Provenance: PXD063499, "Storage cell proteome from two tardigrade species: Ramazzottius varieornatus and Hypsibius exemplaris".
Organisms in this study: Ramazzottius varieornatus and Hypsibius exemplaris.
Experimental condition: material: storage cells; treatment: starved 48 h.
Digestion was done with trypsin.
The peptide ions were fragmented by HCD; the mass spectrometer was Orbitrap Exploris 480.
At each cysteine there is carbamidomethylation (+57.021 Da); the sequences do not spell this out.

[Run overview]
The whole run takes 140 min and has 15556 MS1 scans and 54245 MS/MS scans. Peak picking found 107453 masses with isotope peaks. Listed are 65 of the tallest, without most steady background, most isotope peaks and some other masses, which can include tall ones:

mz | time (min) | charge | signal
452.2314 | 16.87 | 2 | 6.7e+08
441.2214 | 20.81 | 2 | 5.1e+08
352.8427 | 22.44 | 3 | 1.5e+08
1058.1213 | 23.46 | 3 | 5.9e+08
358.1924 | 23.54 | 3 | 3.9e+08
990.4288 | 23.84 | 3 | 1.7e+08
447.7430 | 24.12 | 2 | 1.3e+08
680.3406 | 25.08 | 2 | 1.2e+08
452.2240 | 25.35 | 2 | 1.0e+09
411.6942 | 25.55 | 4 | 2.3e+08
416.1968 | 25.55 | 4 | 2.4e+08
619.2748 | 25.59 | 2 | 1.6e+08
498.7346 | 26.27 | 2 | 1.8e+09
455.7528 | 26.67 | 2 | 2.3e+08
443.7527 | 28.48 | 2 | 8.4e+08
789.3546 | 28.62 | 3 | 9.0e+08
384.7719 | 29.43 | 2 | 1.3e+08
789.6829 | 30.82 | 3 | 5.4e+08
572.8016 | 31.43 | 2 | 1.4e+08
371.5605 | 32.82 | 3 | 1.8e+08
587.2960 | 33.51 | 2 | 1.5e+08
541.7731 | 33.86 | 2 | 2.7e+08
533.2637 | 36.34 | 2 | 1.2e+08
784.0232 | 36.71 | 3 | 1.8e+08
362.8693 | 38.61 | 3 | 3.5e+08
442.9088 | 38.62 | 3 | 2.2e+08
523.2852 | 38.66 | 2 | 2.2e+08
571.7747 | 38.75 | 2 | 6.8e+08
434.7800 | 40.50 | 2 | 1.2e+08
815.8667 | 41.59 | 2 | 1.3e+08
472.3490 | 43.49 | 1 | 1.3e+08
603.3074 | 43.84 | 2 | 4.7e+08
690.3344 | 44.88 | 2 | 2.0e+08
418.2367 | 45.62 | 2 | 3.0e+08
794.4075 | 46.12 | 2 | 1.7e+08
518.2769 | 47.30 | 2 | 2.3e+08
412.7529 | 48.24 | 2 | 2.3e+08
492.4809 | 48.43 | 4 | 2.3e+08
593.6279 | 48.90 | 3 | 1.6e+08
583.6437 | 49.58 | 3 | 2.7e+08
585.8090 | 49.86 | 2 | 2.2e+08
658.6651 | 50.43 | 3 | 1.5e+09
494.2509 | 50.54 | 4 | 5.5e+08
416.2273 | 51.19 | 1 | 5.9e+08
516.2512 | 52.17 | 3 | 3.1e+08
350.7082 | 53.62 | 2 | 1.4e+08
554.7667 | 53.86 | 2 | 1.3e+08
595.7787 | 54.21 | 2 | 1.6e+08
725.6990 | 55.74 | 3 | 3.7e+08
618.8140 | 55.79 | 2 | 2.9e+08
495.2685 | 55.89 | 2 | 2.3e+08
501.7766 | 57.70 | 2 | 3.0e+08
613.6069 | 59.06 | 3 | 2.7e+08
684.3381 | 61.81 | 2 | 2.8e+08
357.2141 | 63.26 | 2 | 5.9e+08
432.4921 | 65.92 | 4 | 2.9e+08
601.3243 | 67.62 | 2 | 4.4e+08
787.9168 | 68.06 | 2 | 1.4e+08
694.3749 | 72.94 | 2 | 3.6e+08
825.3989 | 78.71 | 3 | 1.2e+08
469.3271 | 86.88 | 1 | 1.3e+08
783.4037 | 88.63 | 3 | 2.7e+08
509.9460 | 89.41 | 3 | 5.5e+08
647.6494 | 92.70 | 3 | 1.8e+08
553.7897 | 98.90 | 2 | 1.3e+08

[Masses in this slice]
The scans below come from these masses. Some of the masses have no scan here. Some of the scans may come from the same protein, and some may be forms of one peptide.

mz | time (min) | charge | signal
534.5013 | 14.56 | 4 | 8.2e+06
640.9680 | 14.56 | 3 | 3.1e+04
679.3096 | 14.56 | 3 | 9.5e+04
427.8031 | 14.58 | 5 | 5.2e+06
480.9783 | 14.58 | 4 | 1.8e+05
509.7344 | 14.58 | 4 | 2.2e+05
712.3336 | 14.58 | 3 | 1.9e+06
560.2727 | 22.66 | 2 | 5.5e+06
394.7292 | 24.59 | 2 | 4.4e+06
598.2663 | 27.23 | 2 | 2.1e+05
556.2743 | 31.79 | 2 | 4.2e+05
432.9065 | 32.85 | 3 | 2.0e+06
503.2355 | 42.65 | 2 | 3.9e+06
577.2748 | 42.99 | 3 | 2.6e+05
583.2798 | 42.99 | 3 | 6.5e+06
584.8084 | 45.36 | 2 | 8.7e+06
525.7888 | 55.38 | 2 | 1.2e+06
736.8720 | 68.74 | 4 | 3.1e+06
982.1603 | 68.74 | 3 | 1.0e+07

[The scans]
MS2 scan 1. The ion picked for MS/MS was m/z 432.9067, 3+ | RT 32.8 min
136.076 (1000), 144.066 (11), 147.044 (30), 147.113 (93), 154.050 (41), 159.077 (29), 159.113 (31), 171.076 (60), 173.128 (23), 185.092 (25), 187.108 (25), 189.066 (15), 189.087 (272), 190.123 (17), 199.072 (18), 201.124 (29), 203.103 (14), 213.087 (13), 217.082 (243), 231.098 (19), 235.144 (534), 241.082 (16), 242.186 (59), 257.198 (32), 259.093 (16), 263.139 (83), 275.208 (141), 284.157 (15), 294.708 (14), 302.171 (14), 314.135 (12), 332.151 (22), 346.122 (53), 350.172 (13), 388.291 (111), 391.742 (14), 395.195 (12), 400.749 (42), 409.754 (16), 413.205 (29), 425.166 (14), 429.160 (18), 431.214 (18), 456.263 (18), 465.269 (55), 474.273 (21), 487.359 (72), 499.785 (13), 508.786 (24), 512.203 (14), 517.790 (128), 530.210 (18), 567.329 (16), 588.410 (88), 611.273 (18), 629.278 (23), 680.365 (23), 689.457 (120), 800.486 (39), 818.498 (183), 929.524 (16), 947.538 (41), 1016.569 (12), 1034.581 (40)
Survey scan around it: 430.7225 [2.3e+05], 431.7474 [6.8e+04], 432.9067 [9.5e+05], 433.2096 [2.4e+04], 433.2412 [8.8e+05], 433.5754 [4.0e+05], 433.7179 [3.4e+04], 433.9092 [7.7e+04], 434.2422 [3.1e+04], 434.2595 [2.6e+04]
Peak labels: 136.08 (imm(Y)); 235.14 (a2); 189.09 (int. SE-CO); 217.08 (int. SE); 818.50 (y7); 275.21 (y2); 517.79 (y9²⁺); 689.46 (y6); 388.29 (y3); 147.11 (y1); 588.41 (y5); 263.14 (b2); 487.36 (y4); 242.19 (int. IK); 465.27 (y8-H2O²⁺); 346.12 (int. SEE); 400.75 (y7-H2O²⁺); 947.54 (y8); 1034.58 (y9); 800.49 (y7-H2O); 257.20 (y2-H2O); 159.11 (int. VS-CO); 201.12 (int. TV); 187.11 (int. VS); 185.09 (int. TT-H2O); 508.79 (y9-H2O²⁺); 173.13 (int. TV-CO); 474.27 (y8²⁺); 231.10 (int. ET); 431.21 (int. ETTV); 199.07 (int. SE-H2O); 259.09 (int. EE); 241.08 (int. EE-H2O); 567.33 (y10²⁺); 409.75 (y7²⁺); 929.52 (y8-H2O); 203.10 (int. TT); 294.71 (y5²⁺); 302.17 (int. TTV); 350.17 (b3); 213.09 (int. ET-H2O); 1016.57 (y9-H2O)
Candidate: YVSEETTVIKK
Confidence: firm

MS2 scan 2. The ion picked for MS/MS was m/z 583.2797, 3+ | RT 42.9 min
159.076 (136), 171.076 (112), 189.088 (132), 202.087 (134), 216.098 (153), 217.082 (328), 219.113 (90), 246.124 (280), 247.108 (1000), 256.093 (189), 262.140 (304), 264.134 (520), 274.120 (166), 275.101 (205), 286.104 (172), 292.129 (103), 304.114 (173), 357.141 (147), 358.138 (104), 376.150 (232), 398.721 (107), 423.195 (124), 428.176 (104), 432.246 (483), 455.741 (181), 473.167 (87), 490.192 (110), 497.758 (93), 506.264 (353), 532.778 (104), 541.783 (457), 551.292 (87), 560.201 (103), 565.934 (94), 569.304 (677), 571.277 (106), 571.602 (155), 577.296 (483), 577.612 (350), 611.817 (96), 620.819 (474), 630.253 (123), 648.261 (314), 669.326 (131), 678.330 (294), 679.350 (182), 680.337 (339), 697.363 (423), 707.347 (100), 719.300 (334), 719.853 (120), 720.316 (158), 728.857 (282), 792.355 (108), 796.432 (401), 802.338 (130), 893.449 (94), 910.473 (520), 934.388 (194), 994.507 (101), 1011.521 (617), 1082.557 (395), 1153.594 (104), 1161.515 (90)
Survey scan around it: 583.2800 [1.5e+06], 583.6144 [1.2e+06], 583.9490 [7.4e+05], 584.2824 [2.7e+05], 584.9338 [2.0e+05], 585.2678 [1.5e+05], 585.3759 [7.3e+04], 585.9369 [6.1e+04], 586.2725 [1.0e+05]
Peak labels: 569.30 (y5); 1011.52 (y9); 264.13 (a2); 910.47 (y8); 577.30 (y11²⁺); 432.25 (y4); 620.82 (y12²⁺); 541.78 (y10²⁺); 697.36 (y6); 796.43 (y7); 1082.56 (y10); 506.26 (y9²⁺); 680.34 (y6-NH3); 719.30 (b7-H2O); 217.08 (int. TD); 648.26 (b6-H2O); 262.14 (y2); 678.33 (y13²⁺); 728.86 (y14²⁺); 376.15 (b3-NH3); 275.10 (b2-NH3); 934.39 (b9-H2O); 679.35 (y6-H2O); 455.74 (y8²⁺); 304.11 (int. TDS); 286.10 (int. TDS-H2O); 274.12 (b2-H2O); 216.10 (int. TN); 159.08 (int. SA); 189.09 (int. TD-CO); 669.33 (y13-H2O²⁺); 423.20 (int. HGLD); 719.85 (y14-H2O²⁺); 490.19 (b4-H2O); 792.36 (b15-H2O²⁺); 398.72 (y7²⁺); 1153.59 (y11); 532.78 (y10-H2O²⁺); 292.13 (b2); 611.82 (y12-H2O²⁺); 893.45 (y8-NH3); 1161.52 (b11-H2O); 551.29 (y5-H2O)
Candidate: QYTDSAATNVQHGLDK
Confidence: firm

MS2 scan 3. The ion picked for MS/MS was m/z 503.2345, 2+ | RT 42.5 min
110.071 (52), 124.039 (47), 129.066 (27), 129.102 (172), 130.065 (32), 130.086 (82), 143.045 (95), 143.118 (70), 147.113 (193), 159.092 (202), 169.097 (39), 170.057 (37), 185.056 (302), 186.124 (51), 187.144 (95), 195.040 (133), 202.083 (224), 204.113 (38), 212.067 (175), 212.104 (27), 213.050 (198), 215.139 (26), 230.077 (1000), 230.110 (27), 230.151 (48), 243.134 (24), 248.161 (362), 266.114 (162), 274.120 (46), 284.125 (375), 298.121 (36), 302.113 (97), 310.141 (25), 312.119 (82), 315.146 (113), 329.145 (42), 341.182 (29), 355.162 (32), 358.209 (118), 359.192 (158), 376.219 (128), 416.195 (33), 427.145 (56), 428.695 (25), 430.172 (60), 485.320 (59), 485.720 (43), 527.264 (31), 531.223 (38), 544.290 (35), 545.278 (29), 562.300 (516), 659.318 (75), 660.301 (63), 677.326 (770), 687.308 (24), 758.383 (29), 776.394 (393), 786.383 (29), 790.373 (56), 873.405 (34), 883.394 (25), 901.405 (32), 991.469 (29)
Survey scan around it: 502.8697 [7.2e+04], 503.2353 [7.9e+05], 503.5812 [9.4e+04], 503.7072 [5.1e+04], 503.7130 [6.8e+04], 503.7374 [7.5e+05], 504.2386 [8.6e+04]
Peak labels: 230.08 (b2); 677.33 (y5); 562.30 (y4); 776.39 (y6); 248.16 (y2); 202.08 (a2); 159.09 (imm(W)); 213.05 (b2-NH3); 147.11 (y1); 212.07 (b2-H2O); 129.10 (y1-H2O); 359.19 (y3-NH3); 376.22 (y3); 358.21 (y3-H2O); 315.15 (int. WQ); 302.11 (int. DW); 312.12 (b3-NH3); 130.09 (y1-NH3); 659.32 (y5-H2O); 660.30 (y5-NH3); 430.17 (int. DWQ); 427.15 (b4-NH3); 230.15 (y2-H2O); 274.12 (int. DW-CO); 329.15 (b3); 531.22 (int. DWQT); 544.29 (y4-H2O); 873.41 (y7-NH3); 416.20 (int. WQT); 758.38 (y6-H2O); 545.28 (y4-NH3)
Candidate: DNVDWQTK
Confidence: firm

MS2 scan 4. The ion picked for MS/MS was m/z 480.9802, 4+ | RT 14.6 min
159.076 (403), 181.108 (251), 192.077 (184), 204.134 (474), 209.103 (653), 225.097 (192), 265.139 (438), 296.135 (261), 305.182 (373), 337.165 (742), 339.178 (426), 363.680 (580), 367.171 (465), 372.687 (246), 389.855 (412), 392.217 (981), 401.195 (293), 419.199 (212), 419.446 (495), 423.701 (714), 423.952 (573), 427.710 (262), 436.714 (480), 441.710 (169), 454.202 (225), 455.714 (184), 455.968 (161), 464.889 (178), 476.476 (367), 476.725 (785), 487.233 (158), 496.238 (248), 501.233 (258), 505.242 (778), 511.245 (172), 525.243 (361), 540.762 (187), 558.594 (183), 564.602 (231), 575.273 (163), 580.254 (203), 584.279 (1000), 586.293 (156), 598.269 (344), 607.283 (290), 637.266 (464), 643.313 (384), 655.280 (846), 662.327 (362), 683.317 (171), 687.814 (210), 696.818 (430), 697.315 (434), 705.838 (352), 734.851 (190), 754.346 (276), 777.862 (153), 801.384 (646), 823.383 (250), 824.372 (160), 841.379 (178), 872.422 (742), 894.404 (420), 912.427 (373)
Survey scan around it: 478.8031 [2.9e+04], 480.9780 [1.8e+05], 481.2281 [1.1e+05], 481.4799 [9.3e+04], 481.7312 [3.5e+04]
Peak labels: 584.28 (y13²⁺); 392.22 (y4); 655.28 (b8); 476.73 (precursor-NH3⁴⁺); 505.24 (y11²⁺); 337.17 (y11³⁺); 872.42 (y10); 423.70 (y19⁴⁺); 209.10 (int. AH); 801.38 (y9); 363.68 (y8-H2O²⁺); 423.95 (y19⁴⁺ M+1); 436.71 (y10²⁺); 204.13 (y2); 367.17 (b4); 637.27 (b8-H2O); 265.14 (y5²⁺); 697.32 (b17²⁺ M+1); 696.82 (b17²⁺); 339.18 (a4); 894.40 (b11-H2O); 389.86 (y13³⁺); 159.08 (b2); 643.31 (y7); 305.18 (y3); 912.43 (b11); 476.48 (precursor-H2O⁴⁺); 662.33 (y15²⁺); 525.24 (b12²⁺); 705.84 (y16²⁺); 401.20 (y9²⁺); 607.28 (y21³⁺); 754.35 (b9); 427.71 (y10-H2O²⁺); 296.14 (int. AHS); 181.11 (int. AH-CO); 496.24 (y11-H2O²⁺); 372.69 (y8²⁺); 564.60 (y19³⁺); 454.20 (b5); 687.81 (b17-H2O²⁺); 580.25 (b7-H2O); 225.10 (int. HS); 540.76 (y12²⁺); 455.71 (y21⁴⁺); 841.38 (b10); 575.27 (y13-H2O²⁺); 455.97 (y21⁴⁺ M+1); 586.29 (y6); 777.86 (y18²⁺)
Candidate: TGAHSGSGVSAHAGTGGHSTGK
Confidence: firm

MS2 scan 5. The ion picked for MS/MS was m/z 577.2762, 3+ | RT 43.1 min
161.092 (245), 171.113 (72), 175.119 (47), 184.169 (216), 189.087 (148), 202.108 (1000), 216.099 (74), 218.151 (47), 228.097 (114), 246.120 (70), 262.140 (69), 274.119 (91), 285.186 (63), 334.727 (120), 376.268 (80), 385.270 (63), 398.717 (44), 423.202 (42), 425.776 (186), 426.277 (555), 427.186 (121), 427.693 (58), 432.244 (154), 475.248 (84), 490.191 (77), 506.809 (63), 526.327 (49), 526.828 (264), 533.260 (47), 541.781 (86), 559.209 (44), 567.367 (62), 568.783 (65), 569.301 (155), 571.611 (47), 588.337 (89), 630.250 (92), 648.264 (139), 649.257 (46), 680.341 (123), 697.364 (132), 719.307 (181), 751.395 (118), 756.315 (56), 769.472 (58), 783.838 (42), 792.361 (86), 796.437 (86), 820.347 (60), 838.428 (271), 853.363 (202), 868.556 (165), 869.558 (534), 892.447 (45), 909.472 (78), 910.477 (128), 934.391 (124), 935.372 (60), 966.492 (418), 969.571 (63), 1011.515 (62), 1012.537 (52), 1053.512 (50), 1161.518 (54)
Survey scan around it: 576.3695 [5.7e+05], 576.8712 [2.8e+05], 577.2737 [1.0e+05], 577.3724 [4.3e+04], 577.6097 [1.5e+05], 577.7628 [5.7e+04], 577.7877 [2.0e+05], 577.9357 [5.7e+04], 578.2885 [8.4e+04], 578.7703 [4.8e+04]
Peak labels: 719.31 (b7); 569.30 (y5); 432.24 (y4); 648.26 (b6); 697.36 (y6); 910.48 (y8); 934.39 (b9); 680.34 (y6-NH3); 630.25 (b6-H2O); 274.12 (b2-H2O); 796.44 (y7); 541.78 (y10²⁺); 792.36 (b15²⁺); 490.19 (b4); 262.14 (y2); 568.78 (y11-NH3²⁺); 1011.52 (y9); 820.35 (b8); 1161.52 (b11); 533.26 (y10-NH3²⁺); 571.61 (precursor-NH3³⁺); 892.45 (y8-H2O); 398.72 (y7²⁺); 559.21 (b5-H2O); 423.20 (int. HGLD); 783.84 (b15-NH3²⁺)
Candidate: QYT[-18.0106]DSAATNVQHGLDK
Confidence: tentative
Close rivals: QYTDS[-18.0106]AATNVQHGLDK - speculative; QYTD[-18.0106]SAATNVQHGLDK - speculative
These differ only in where the modification sits.

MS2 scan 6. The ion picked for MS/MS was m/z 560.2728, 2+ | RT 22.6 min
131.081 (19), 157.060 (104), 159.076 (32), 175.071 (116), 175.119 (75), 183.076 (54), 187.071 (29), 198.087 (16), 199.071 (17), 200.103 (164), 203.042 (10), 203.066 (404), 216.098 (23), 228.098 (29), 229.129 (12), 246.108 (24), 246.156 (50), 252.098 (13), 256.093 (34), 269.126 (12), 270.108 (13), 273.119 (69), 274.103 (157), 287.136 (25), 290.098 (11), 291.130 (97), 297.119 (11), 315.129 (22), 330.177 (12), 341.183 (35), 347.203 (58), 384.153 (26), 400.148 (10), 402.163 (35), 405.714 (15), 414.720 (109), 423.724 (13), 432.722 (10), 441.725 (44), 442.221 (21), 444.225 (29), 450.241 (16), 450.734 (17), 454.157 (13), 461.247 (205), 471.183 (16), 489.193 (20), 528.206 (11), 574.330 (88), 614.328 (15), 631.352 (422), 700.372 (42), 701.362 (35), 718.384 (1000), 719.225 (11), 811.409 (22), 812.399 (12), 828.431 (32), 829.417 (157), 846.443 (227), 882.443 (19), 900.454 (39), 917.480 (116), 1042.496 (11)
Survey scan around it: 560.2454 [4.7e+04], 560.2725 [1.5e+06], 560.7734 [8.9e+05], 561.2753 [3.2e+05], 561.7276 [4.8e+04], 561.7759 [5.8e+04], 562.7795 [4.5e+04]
Peak labels: 718.38 (y7); 631.35 (y6); 203.07 (b2); 846.44 (y8); 461.25 (y4); 200.10 (int. AQ); 829.42 (y8-NH3); 274.10 (b3); 917.48 (y9); 175.07 (a2); 414.72 (y8-H2O²⁺); 574.33 (y5); 175.12 (y1); 273.12 (int. QSG); 347.20 (y3); 246.16 (y2); 700.37 (y7-H2O); 900.45 (y9-NH3); 701.36 (y7-NH3); 402.16 (b4); 256.09 (b3-H2O); 828.43 (y8-H2O); 159.08 (int. DA-CO); 444.23 (y4-NH3); 187.07 (int. DA); 384.15 (b4-H2O); 287.14 (int. AQS); 246.11 (a3); 216.10 (int. QS); 315.13 (int. DAQ); 489.19 (b5); 450.73 (y9-NH3²⁺); 471.18 (b5-H2O); 198.09 (int. QS-H2O); 450.24 (y9-H2O²⁺); 614.33 (y6-NH3); 423.72 (y8²⁺); 330.18 (y3-NH3); 269.13 (int. AQS-H2O); 229.13 (y2-NH3); 528.21 (b6-H2O)
Candidate: SDAQSGINTAR
Confidence: firm

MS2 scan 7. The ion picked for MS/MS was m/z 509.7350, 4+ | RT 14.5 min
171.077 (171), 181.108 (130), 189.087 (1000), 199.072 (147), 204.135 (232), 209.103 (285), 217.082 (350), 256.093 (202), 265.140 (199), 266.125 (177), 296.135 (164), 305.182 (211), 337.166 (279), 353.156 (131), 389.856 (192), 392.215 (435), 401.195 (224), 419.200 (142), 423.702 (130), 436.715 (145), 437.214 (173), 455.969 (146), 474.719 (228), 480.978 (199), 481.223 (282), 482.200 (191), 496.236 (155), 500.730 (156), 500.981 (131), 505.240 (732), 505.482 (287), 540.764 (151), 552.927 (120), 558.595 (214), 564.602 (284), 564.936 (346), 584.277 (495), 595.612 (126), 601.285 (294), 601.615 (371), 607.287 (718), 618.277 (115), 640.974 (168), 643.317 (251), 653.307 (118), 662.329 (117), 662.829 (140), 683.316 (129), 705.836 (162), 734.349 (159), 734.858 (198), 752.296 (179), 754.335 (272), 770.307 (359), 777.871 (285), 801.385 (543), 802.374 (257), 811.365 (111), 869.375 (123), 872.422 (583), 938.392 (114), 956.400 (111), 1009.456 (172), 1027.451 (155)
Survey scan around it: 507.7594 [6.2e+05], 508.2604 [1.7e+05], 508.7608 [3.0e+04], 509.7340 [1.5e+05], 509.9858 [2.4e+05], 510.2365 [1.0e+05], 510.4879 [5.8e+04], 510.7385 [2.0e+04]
Compared with scan 4, this peptide measures about 115.02 Da heavier. The two peak together, so the shorter may have broken off the longer in the ion source. The peaks in common include scan 4's y12²⁺, y13²⁺, y13³⁺, y15²⁺, y16²⁺, y18²⁺, y19³⁺ and y21³⁺. Shifted by that mass: scan 4's b4 to 482.20 (b5 here), b8 to 770.31 (b9 here), b9 to 869.38 (b10 here), b10 to 956.40 (b11 here), b11 to 1027.45 (b12 here).
Peak labels: 189.09 (a2); 505.24 (y11²⁺); 607.29 (y21³⁺); 872.42 (y10); 801.39 (y9); 584.28 (y13²⁺); 392.22 (y4); 770.31 (b9); 217.08 (b2); 564.94 (y19³⁺ M+1); 505.48 (precursor-NH3⁴⁺); 209.10 (int. AH); 777.87 (y18²⁺); 564.60 (y19³⁺); 337.17 (y11³⁺); 754.34 (b18²⁺); 643.32 (y7); 204.14 (y2); 401.20 (y9²⁺); 305.18 (y3); 256.09 (b3-H2O); 480.98 (y22⁴⁺); 265.14 (y5²⁺); 389.86 (y13³⁺); 482.20 (b5); 752.30 (b9-H2O); 266.13 (int. GAH); 640.97 (y22³⁺); 296.14 (int. AHS); 705.84 (y16²⁺); 734.35 (y17²⁺); 1027.45 (b12); 496.24 (y11-H2O²⁺); 540.76 (y12²⁺); 199.07 (b2-H2O); 436.72 (y10²⁺); 662.83 (y15²⁺ M+1); 353.16 (int. GAHS); 181.11 (int. AH-CO); 869.38 (b10); 662.33 (y15²⁺); 618.28 (b14²⁺); 938.39 (b11-H2O); 956.40 (b11)
Candidate: DTGAHSGSGVSAHAGTGGHSTGK
Confidence: firm

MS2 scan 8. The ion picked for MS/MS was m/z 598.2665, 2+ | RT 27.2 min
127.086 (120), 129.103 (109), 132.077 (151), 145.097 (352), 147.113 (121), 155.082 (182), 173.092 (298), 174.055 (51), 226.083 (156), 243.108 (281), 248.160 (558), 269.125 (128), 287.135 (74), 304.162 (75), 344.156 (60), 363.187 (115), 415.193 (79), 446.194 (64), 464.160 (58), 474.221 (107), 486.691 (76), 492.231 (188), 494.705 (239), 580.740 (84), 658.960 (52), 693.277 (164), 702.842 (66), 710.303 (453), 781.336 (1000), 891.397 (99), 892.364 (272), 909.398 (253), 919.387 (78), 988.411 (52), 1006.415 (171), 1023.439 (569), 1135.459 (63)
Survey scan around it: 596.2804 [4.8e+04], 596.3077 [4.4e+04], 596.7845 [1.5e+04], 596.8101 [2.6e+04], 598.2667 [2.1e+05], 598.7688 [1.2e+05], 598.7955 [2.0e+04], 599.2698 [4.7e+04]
Peak labels: 781.34 (y6); 1023.44 (y8); 248.16 (y2); 710.30 (y5); 145.10 (a2); 173.09 (b2); 243.11 (int. NQ); 892.36 (y7-NH3); 909.40 (y7); 492.23 (y4); 155.08 (b2-H2O); 1006.42 (y8-NH3); 693.28 (y5-NH3); 269.13 (b3-H2O); 147.11 (y1); 363.19 (y3); 129.10 (y1-H2O); 474.22 (y4-H2O); 415.19 (b4); 287.14 (b3); 446.19 (y7-H2O²⁺); 344.16 (int. TNQ)
Candidate: ATNQAW[+31.9898]EDTK
Confidence: good

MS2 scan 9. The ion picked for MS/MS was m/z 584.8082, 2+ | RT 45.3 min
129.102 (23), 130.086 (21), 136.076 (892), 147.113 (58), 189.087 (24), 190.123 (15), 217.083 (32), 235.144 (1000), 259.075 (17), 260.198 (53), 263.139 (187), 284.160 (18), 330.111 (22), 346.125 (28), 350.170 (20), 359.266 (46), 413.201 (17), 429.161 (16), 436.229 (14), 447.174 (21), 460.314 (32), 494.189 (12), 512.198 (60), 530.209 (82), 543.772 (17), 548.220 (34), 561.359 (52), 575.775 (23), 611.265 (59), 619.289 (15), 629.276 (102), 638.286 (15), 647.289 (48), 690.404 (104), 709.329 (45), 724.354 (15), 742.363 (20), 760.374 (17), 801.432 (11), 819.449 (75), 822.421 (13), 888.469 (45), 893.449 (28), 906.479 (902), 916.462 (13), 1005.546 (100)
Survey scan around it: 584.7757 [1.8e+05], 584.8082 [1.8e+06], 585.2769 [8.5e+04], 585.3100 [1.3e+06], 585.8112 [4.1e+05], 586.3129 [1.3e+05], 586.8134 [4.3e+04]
Compared with scan 1, this peptide measures about 128.10 Da lighter. Shared peaks include scan 1's b2, b3 and y1. Moved by the same mass: scan 1's y3 to 260.20 (y2 here), y4 to 359.27 (y3 here), y5 to 460.31 (y4 here), y6 to 561.36 (y5 here), y7 to 690.40 (y6 here).
Peak labels: 235.14 (a2); 906.48 (y8); 136.08 (imm(Y)); 263.14 (b2); 690.40 (y6); 1005.55 (y9); 819.45 (y7); 147.11 (y1); 260.20 (y2); 561.36 (y5); 359.27 (y3); 888.47 (y8-H2O); 217.08 (int. SE); 460.31 (y4); 346.13 (int. SEE); 189.09 (int. SE-CO); 129.10 (y1-H2O); 130.09 (y1-NH3); 447.17 (int. SEET); 350.17 (b3); 801.43 (y7-H2O)
Candidate: YVSEETTVIK
Confidence: firm

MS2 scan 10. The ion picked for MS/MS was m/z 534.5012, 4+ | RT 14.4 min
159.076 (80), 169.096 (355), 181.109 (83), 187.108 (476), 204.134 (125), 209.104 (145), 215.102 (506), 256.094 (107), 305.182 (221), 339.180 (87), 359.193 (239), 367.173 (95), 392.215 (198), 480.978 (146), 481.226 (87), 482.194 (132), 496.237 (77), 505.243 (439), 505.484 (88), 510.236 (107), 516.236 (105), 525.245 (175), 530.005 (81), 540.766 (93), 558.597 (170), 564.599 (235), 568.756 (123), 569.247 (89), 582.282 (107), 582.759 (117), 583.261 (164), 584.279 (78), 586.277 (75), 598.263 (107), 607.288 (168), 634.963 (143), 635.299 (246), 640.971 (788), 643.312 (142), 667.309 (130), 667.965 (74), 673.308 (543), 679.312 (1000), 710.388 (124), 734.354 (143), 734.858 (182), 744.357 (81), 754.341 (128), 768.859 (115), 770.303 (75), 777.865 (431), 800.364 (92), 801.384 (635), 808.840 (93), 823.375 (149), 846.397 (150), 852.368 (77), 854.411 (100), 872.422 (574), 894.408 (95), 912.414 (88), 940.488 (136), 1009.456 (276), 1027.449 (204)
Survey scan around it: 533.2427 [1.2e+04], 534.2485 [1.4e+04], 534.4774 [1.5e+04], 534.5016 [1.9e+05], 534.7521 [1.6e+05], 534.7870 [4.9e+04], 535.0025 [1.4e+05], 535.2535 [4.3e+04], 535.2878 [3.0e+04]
Against scan 7, the neutral mass is about 99.06 Da heavier. The two peak together, so the shorter may have broken off the longer in the ion source. The peaks in common include that scan's y12²⁺, y13²⁺, y17²⁺, y18²⁺, y19³⁺, y21³⁺, y22³⁺ and y22⁴⁺.
Peak labels: 679.31 (y23³⁺); 640.97 (y22³⁺); 801.38 (y9); 872.42 (y10); 215.10 (b2); 187.11 (a2); 505.24 (y11²⁺); 777.87 (y18²⁺); 1009.46 (y23-H2O²⁺); 564.60 (y19³⁺); 305.18 (y3); 392.22 (y4); 734.86 (y17²⁺ M+1); 607.29 (y21³⁺); 846.40 (y19²⁺); 480.98 (y22⁴⁺); 209.10 (int. AH); 734.35 (y17²⁺); 643.31 (y7); 204.13 (y2); 768.86 (y18-H2O²⁺); 854.41 (y10-H2O); 367.17 (int. TGAH); 540.77 (y12²⁺); 481.23 (y22⁴⁺ M+1); 181.11 (int. AH-CO); 530.01 (precursor-H2O⁴⁺); 744.36 (y8); 159.08 (int. TG); 584.28 (y13²⁺); 496.24 (y11-H2O²⁺)
Candidate: VDTGAHSGSGVSAHAGTGGHSTGK
Confidence: firm

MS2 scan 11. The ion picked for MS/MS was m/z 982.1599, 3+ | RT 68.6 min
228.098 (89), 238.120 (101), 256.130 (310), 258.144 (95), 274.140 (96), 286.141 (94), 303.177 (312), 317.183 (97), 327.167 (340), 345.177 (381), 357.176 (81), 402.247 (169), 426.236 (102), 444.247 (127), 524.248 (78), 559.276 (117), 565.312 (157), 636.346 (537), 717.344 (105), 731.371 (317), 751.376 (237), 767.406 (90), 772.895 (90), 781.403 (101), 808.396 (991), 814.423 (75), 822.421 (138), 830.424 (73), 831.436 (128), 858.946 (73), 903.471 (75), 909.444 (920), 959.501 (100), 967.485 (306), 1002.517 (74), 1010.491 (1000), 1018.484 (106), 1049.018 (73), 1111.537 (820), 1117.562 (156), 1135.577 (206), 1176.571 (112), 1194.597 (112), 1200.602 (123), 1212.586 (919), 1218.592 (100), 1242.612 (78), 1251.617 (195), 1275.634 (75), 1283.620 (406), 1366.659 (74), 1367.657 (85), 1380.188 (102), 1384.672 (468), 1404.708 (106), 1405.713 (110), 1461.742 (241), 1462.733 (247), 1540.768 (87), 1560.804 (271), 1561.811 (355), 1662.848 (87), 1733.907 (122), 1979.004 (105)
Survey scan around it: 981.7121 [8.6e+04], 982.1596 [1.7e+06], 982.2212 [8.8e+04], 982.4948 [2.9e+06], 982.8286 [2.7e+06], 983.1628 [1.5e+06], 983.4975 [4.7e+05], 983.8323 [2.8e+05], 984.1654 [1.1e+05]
Peak labels: 1010.49 (y10); 808.40 (y8); 909.44 (y9); 1212.59 (y12); 1111.54 (y11); 636.35 (y6); 1384.67 (y14); 1283.62 (y13); 345.18 (b4); 1561.81 (b17 M+1); 327.17 (b4-H2O); 731.37 (b16²⁺); 303.18 (y3); 256.13 (b3-H2O); 967.49 (b10); 1560.80 (b17); 1462.73 (b16 M+1); 1461.74 (b16); 751.38 (y7); 1135.58 (b12); 402.25 (y4); 565.31 (y5); 1117.56 (b12-H2O); 822.42 (b18-H2O²⁺); 831.44 (b18²⁺); 444.25 (b5); 559.28 (b6); 1405.71 (b15 M+1); 1404.71 (b15); 717.34 (b8); 426.24 (b5-H2O); 317.18 (a4); 274.14 (b3); 258.14 (int. SAV); 286.14 (int. AVD); 1540.77 (y16); 1367.66 (y14-NH3); 1242.61 (y26-NH3²⁺); 1366.66 (y14-H2O); 1049.02 (y22-H2O²⁺); 830.42 (b9)
Candidate: VSSAVDSAIHPAPTAGVTATTTTGDAYVGAR
Confidence: firm

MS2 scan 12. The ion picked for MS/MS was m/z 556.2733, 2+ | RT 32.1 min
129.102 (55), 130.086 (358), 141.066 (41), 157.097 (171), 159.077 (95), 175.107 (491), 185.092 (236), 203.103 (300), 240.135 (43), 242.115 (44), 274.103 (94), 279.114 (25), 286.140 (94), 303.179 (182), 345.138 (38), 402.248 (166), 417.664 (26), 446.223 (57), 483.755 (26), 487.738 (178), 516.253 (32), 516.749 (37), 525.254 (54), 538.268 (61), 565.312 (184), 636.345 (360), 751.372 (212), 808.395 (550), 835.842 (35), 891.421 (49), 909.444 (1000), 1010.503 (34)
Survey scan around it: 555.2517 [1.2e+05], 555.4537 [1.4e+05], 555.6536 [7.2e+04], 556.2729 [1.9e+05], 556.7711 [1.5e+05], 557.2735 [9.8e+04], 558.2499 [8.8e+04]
Against scan 11, this peptide measures about 1832.93 Da lighter. The peaks in common include that scan's y3, y4, y5, y6, y7, y8, y9 and y10.
Peak labels: 909.44 (y9); 808.40 (y8); 175.11 (a2); 636.35 (y6); 203.10 (b2); 185.09 (b2-H2O); 751.37 (y7); 565.31 (y5); 303.18 (y3); 157.10 (int. VG); 402.25 (y4); 159.08 (int. TG); 274.10 (int. TGD); 286.14 (b3-H2O); 446.22 (y9-H2O²⁺); 129.10 (int. VG-CO); 891.42 (y9-H2O); 141.07 (int. TG-H2O); 1010.50 (y10)
Candidate: TTTGDAYVGAR
Confidence: firm

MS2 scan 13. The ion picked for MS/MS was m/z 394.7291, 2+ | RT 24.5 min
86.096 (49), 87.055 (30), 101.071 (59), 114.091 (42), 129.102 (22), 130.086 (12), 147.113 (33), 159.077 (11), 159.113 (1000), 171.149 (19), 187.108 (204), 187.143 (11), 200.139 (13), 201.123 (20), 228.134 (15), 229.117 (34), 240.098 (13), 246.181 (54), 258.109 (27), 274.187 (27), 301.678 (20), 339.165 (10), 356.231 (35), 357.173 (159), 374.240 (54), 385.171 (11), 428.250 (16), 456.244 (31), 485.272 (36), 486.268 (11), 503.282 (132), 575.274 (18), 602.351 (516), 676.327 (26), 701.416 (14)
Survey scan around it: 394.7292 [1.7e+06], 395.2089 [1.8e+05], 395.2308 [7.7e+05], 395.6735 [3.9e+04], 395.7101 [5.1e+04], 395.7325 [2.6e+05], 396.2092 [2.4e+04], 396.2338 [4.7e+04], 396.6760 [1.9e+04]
Peak labels: 159.11 (a2); 602.35 (y5); 187.11 (b2); 503.28 (y4); 101.07 (imm(Q)); 374.24 (y3); 246.18 (y2); 485.27 (y4-H2O); 356.23 (y3-H2O); 229.12 (int. VE); 147.11 (y1); 456.24 (int. VVEQ); 258.11 (int. EQ); 129.10 (y1-H2O); 301.68 (y5²⁺); 201.12 (int. VE-CO); 228.13 (int. QV); 701.42 (y6); 240.10 (int. EQ-H2O); 200.14 (int. QV-CO); 130.09 (y1-NH3)
Candidate: SVVEQVK
Confidence: firm

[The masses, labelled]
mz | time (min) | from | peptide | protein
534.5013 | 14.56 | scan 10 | VDTGAHSGSGVSAHAGTGGHSTGK | LEA8 (A0A1D1V6M5)
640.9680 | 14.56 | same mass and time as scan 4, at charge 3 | TGAHSGSGVSAHAGTGGHSTGK | LEA8 (A0A1D1V6M5)
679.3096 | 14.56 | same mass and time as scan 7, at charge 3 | DTGAHSGSGVSAHAGTGGHSTGK | LEA8 (A0A1D1V6M5)
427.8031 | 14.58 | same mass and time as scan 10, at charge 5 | VDTGAHSGSGVSAHAGTGGHSTGK | LEA8 (A0A1D1V6M5)
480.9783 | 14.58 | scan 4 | TGAHSGSGVSAHAGTGGHSTGK | LEA8 (A0A1D1V6M5)
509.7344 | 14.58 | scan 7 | DTGAHSGSGVSAHAGTGGHSTGK | LEA8 (A0A1D1V6M5)
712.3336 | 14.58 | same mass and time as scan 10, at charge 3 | VDTGAHSGSGVSAHAGTGGHSTGK | LEA8 (A0A1D1V6M5)
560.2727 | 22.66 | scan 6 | SDAQSGINTAR | LEA8 (A0A1D1V6M5)
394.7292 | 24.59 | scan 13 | SVVEQVK | LEA8 (A0A1D1V6M5)
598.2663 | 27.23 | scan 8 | ATNQAW[+31.9898]EDTK | LEA8 (A0A1D1V6M5)
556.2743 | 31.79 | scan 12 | TTTGDAYVGAR | LEA8 (A0A1D1V6M5)
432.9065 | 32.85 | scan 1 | YVSEETTVIKK | LEA8 (A0A1D1V6M5)
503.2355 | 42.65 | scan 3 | DNVDWQTK | LEA8 (A0A1D1V6M5)
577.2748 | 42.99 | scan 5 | QYT[-18.0106]DSAATNVQHGLDK (site uncertain) | LEA8 (A0A1D1V6M5)
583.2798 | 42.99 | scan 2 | QYTDSAATNVQHGLDK | LEA8 (A0A1D1V6M5)
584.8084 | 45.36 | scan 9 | YVSEETTVIK | LEA8 (A0A1D1V6M5)
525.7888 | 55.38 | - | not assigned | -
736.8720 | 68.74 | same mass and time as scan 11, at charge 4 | VSSAVDSAIHPAPTAGVTATTTTGDAYVGAR | LEA8 (A0A1D1V6M5)
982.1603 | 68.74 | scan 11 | VSSAVDSAIHPAPTAGVTATTTTGDAYVGAR | LEA8 (A0A1D1V6M5)

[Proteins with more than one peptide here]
- Scans 1, 2, 3, 4, 5, 6, 7, 8, 9, 10, 11, 12 and 13: 12 peptides of LEA8 (RvY_08658-1, A0A1D1V6M5). These scans cover residues 118-162, 172-178 and 232-297 of its 303 residues.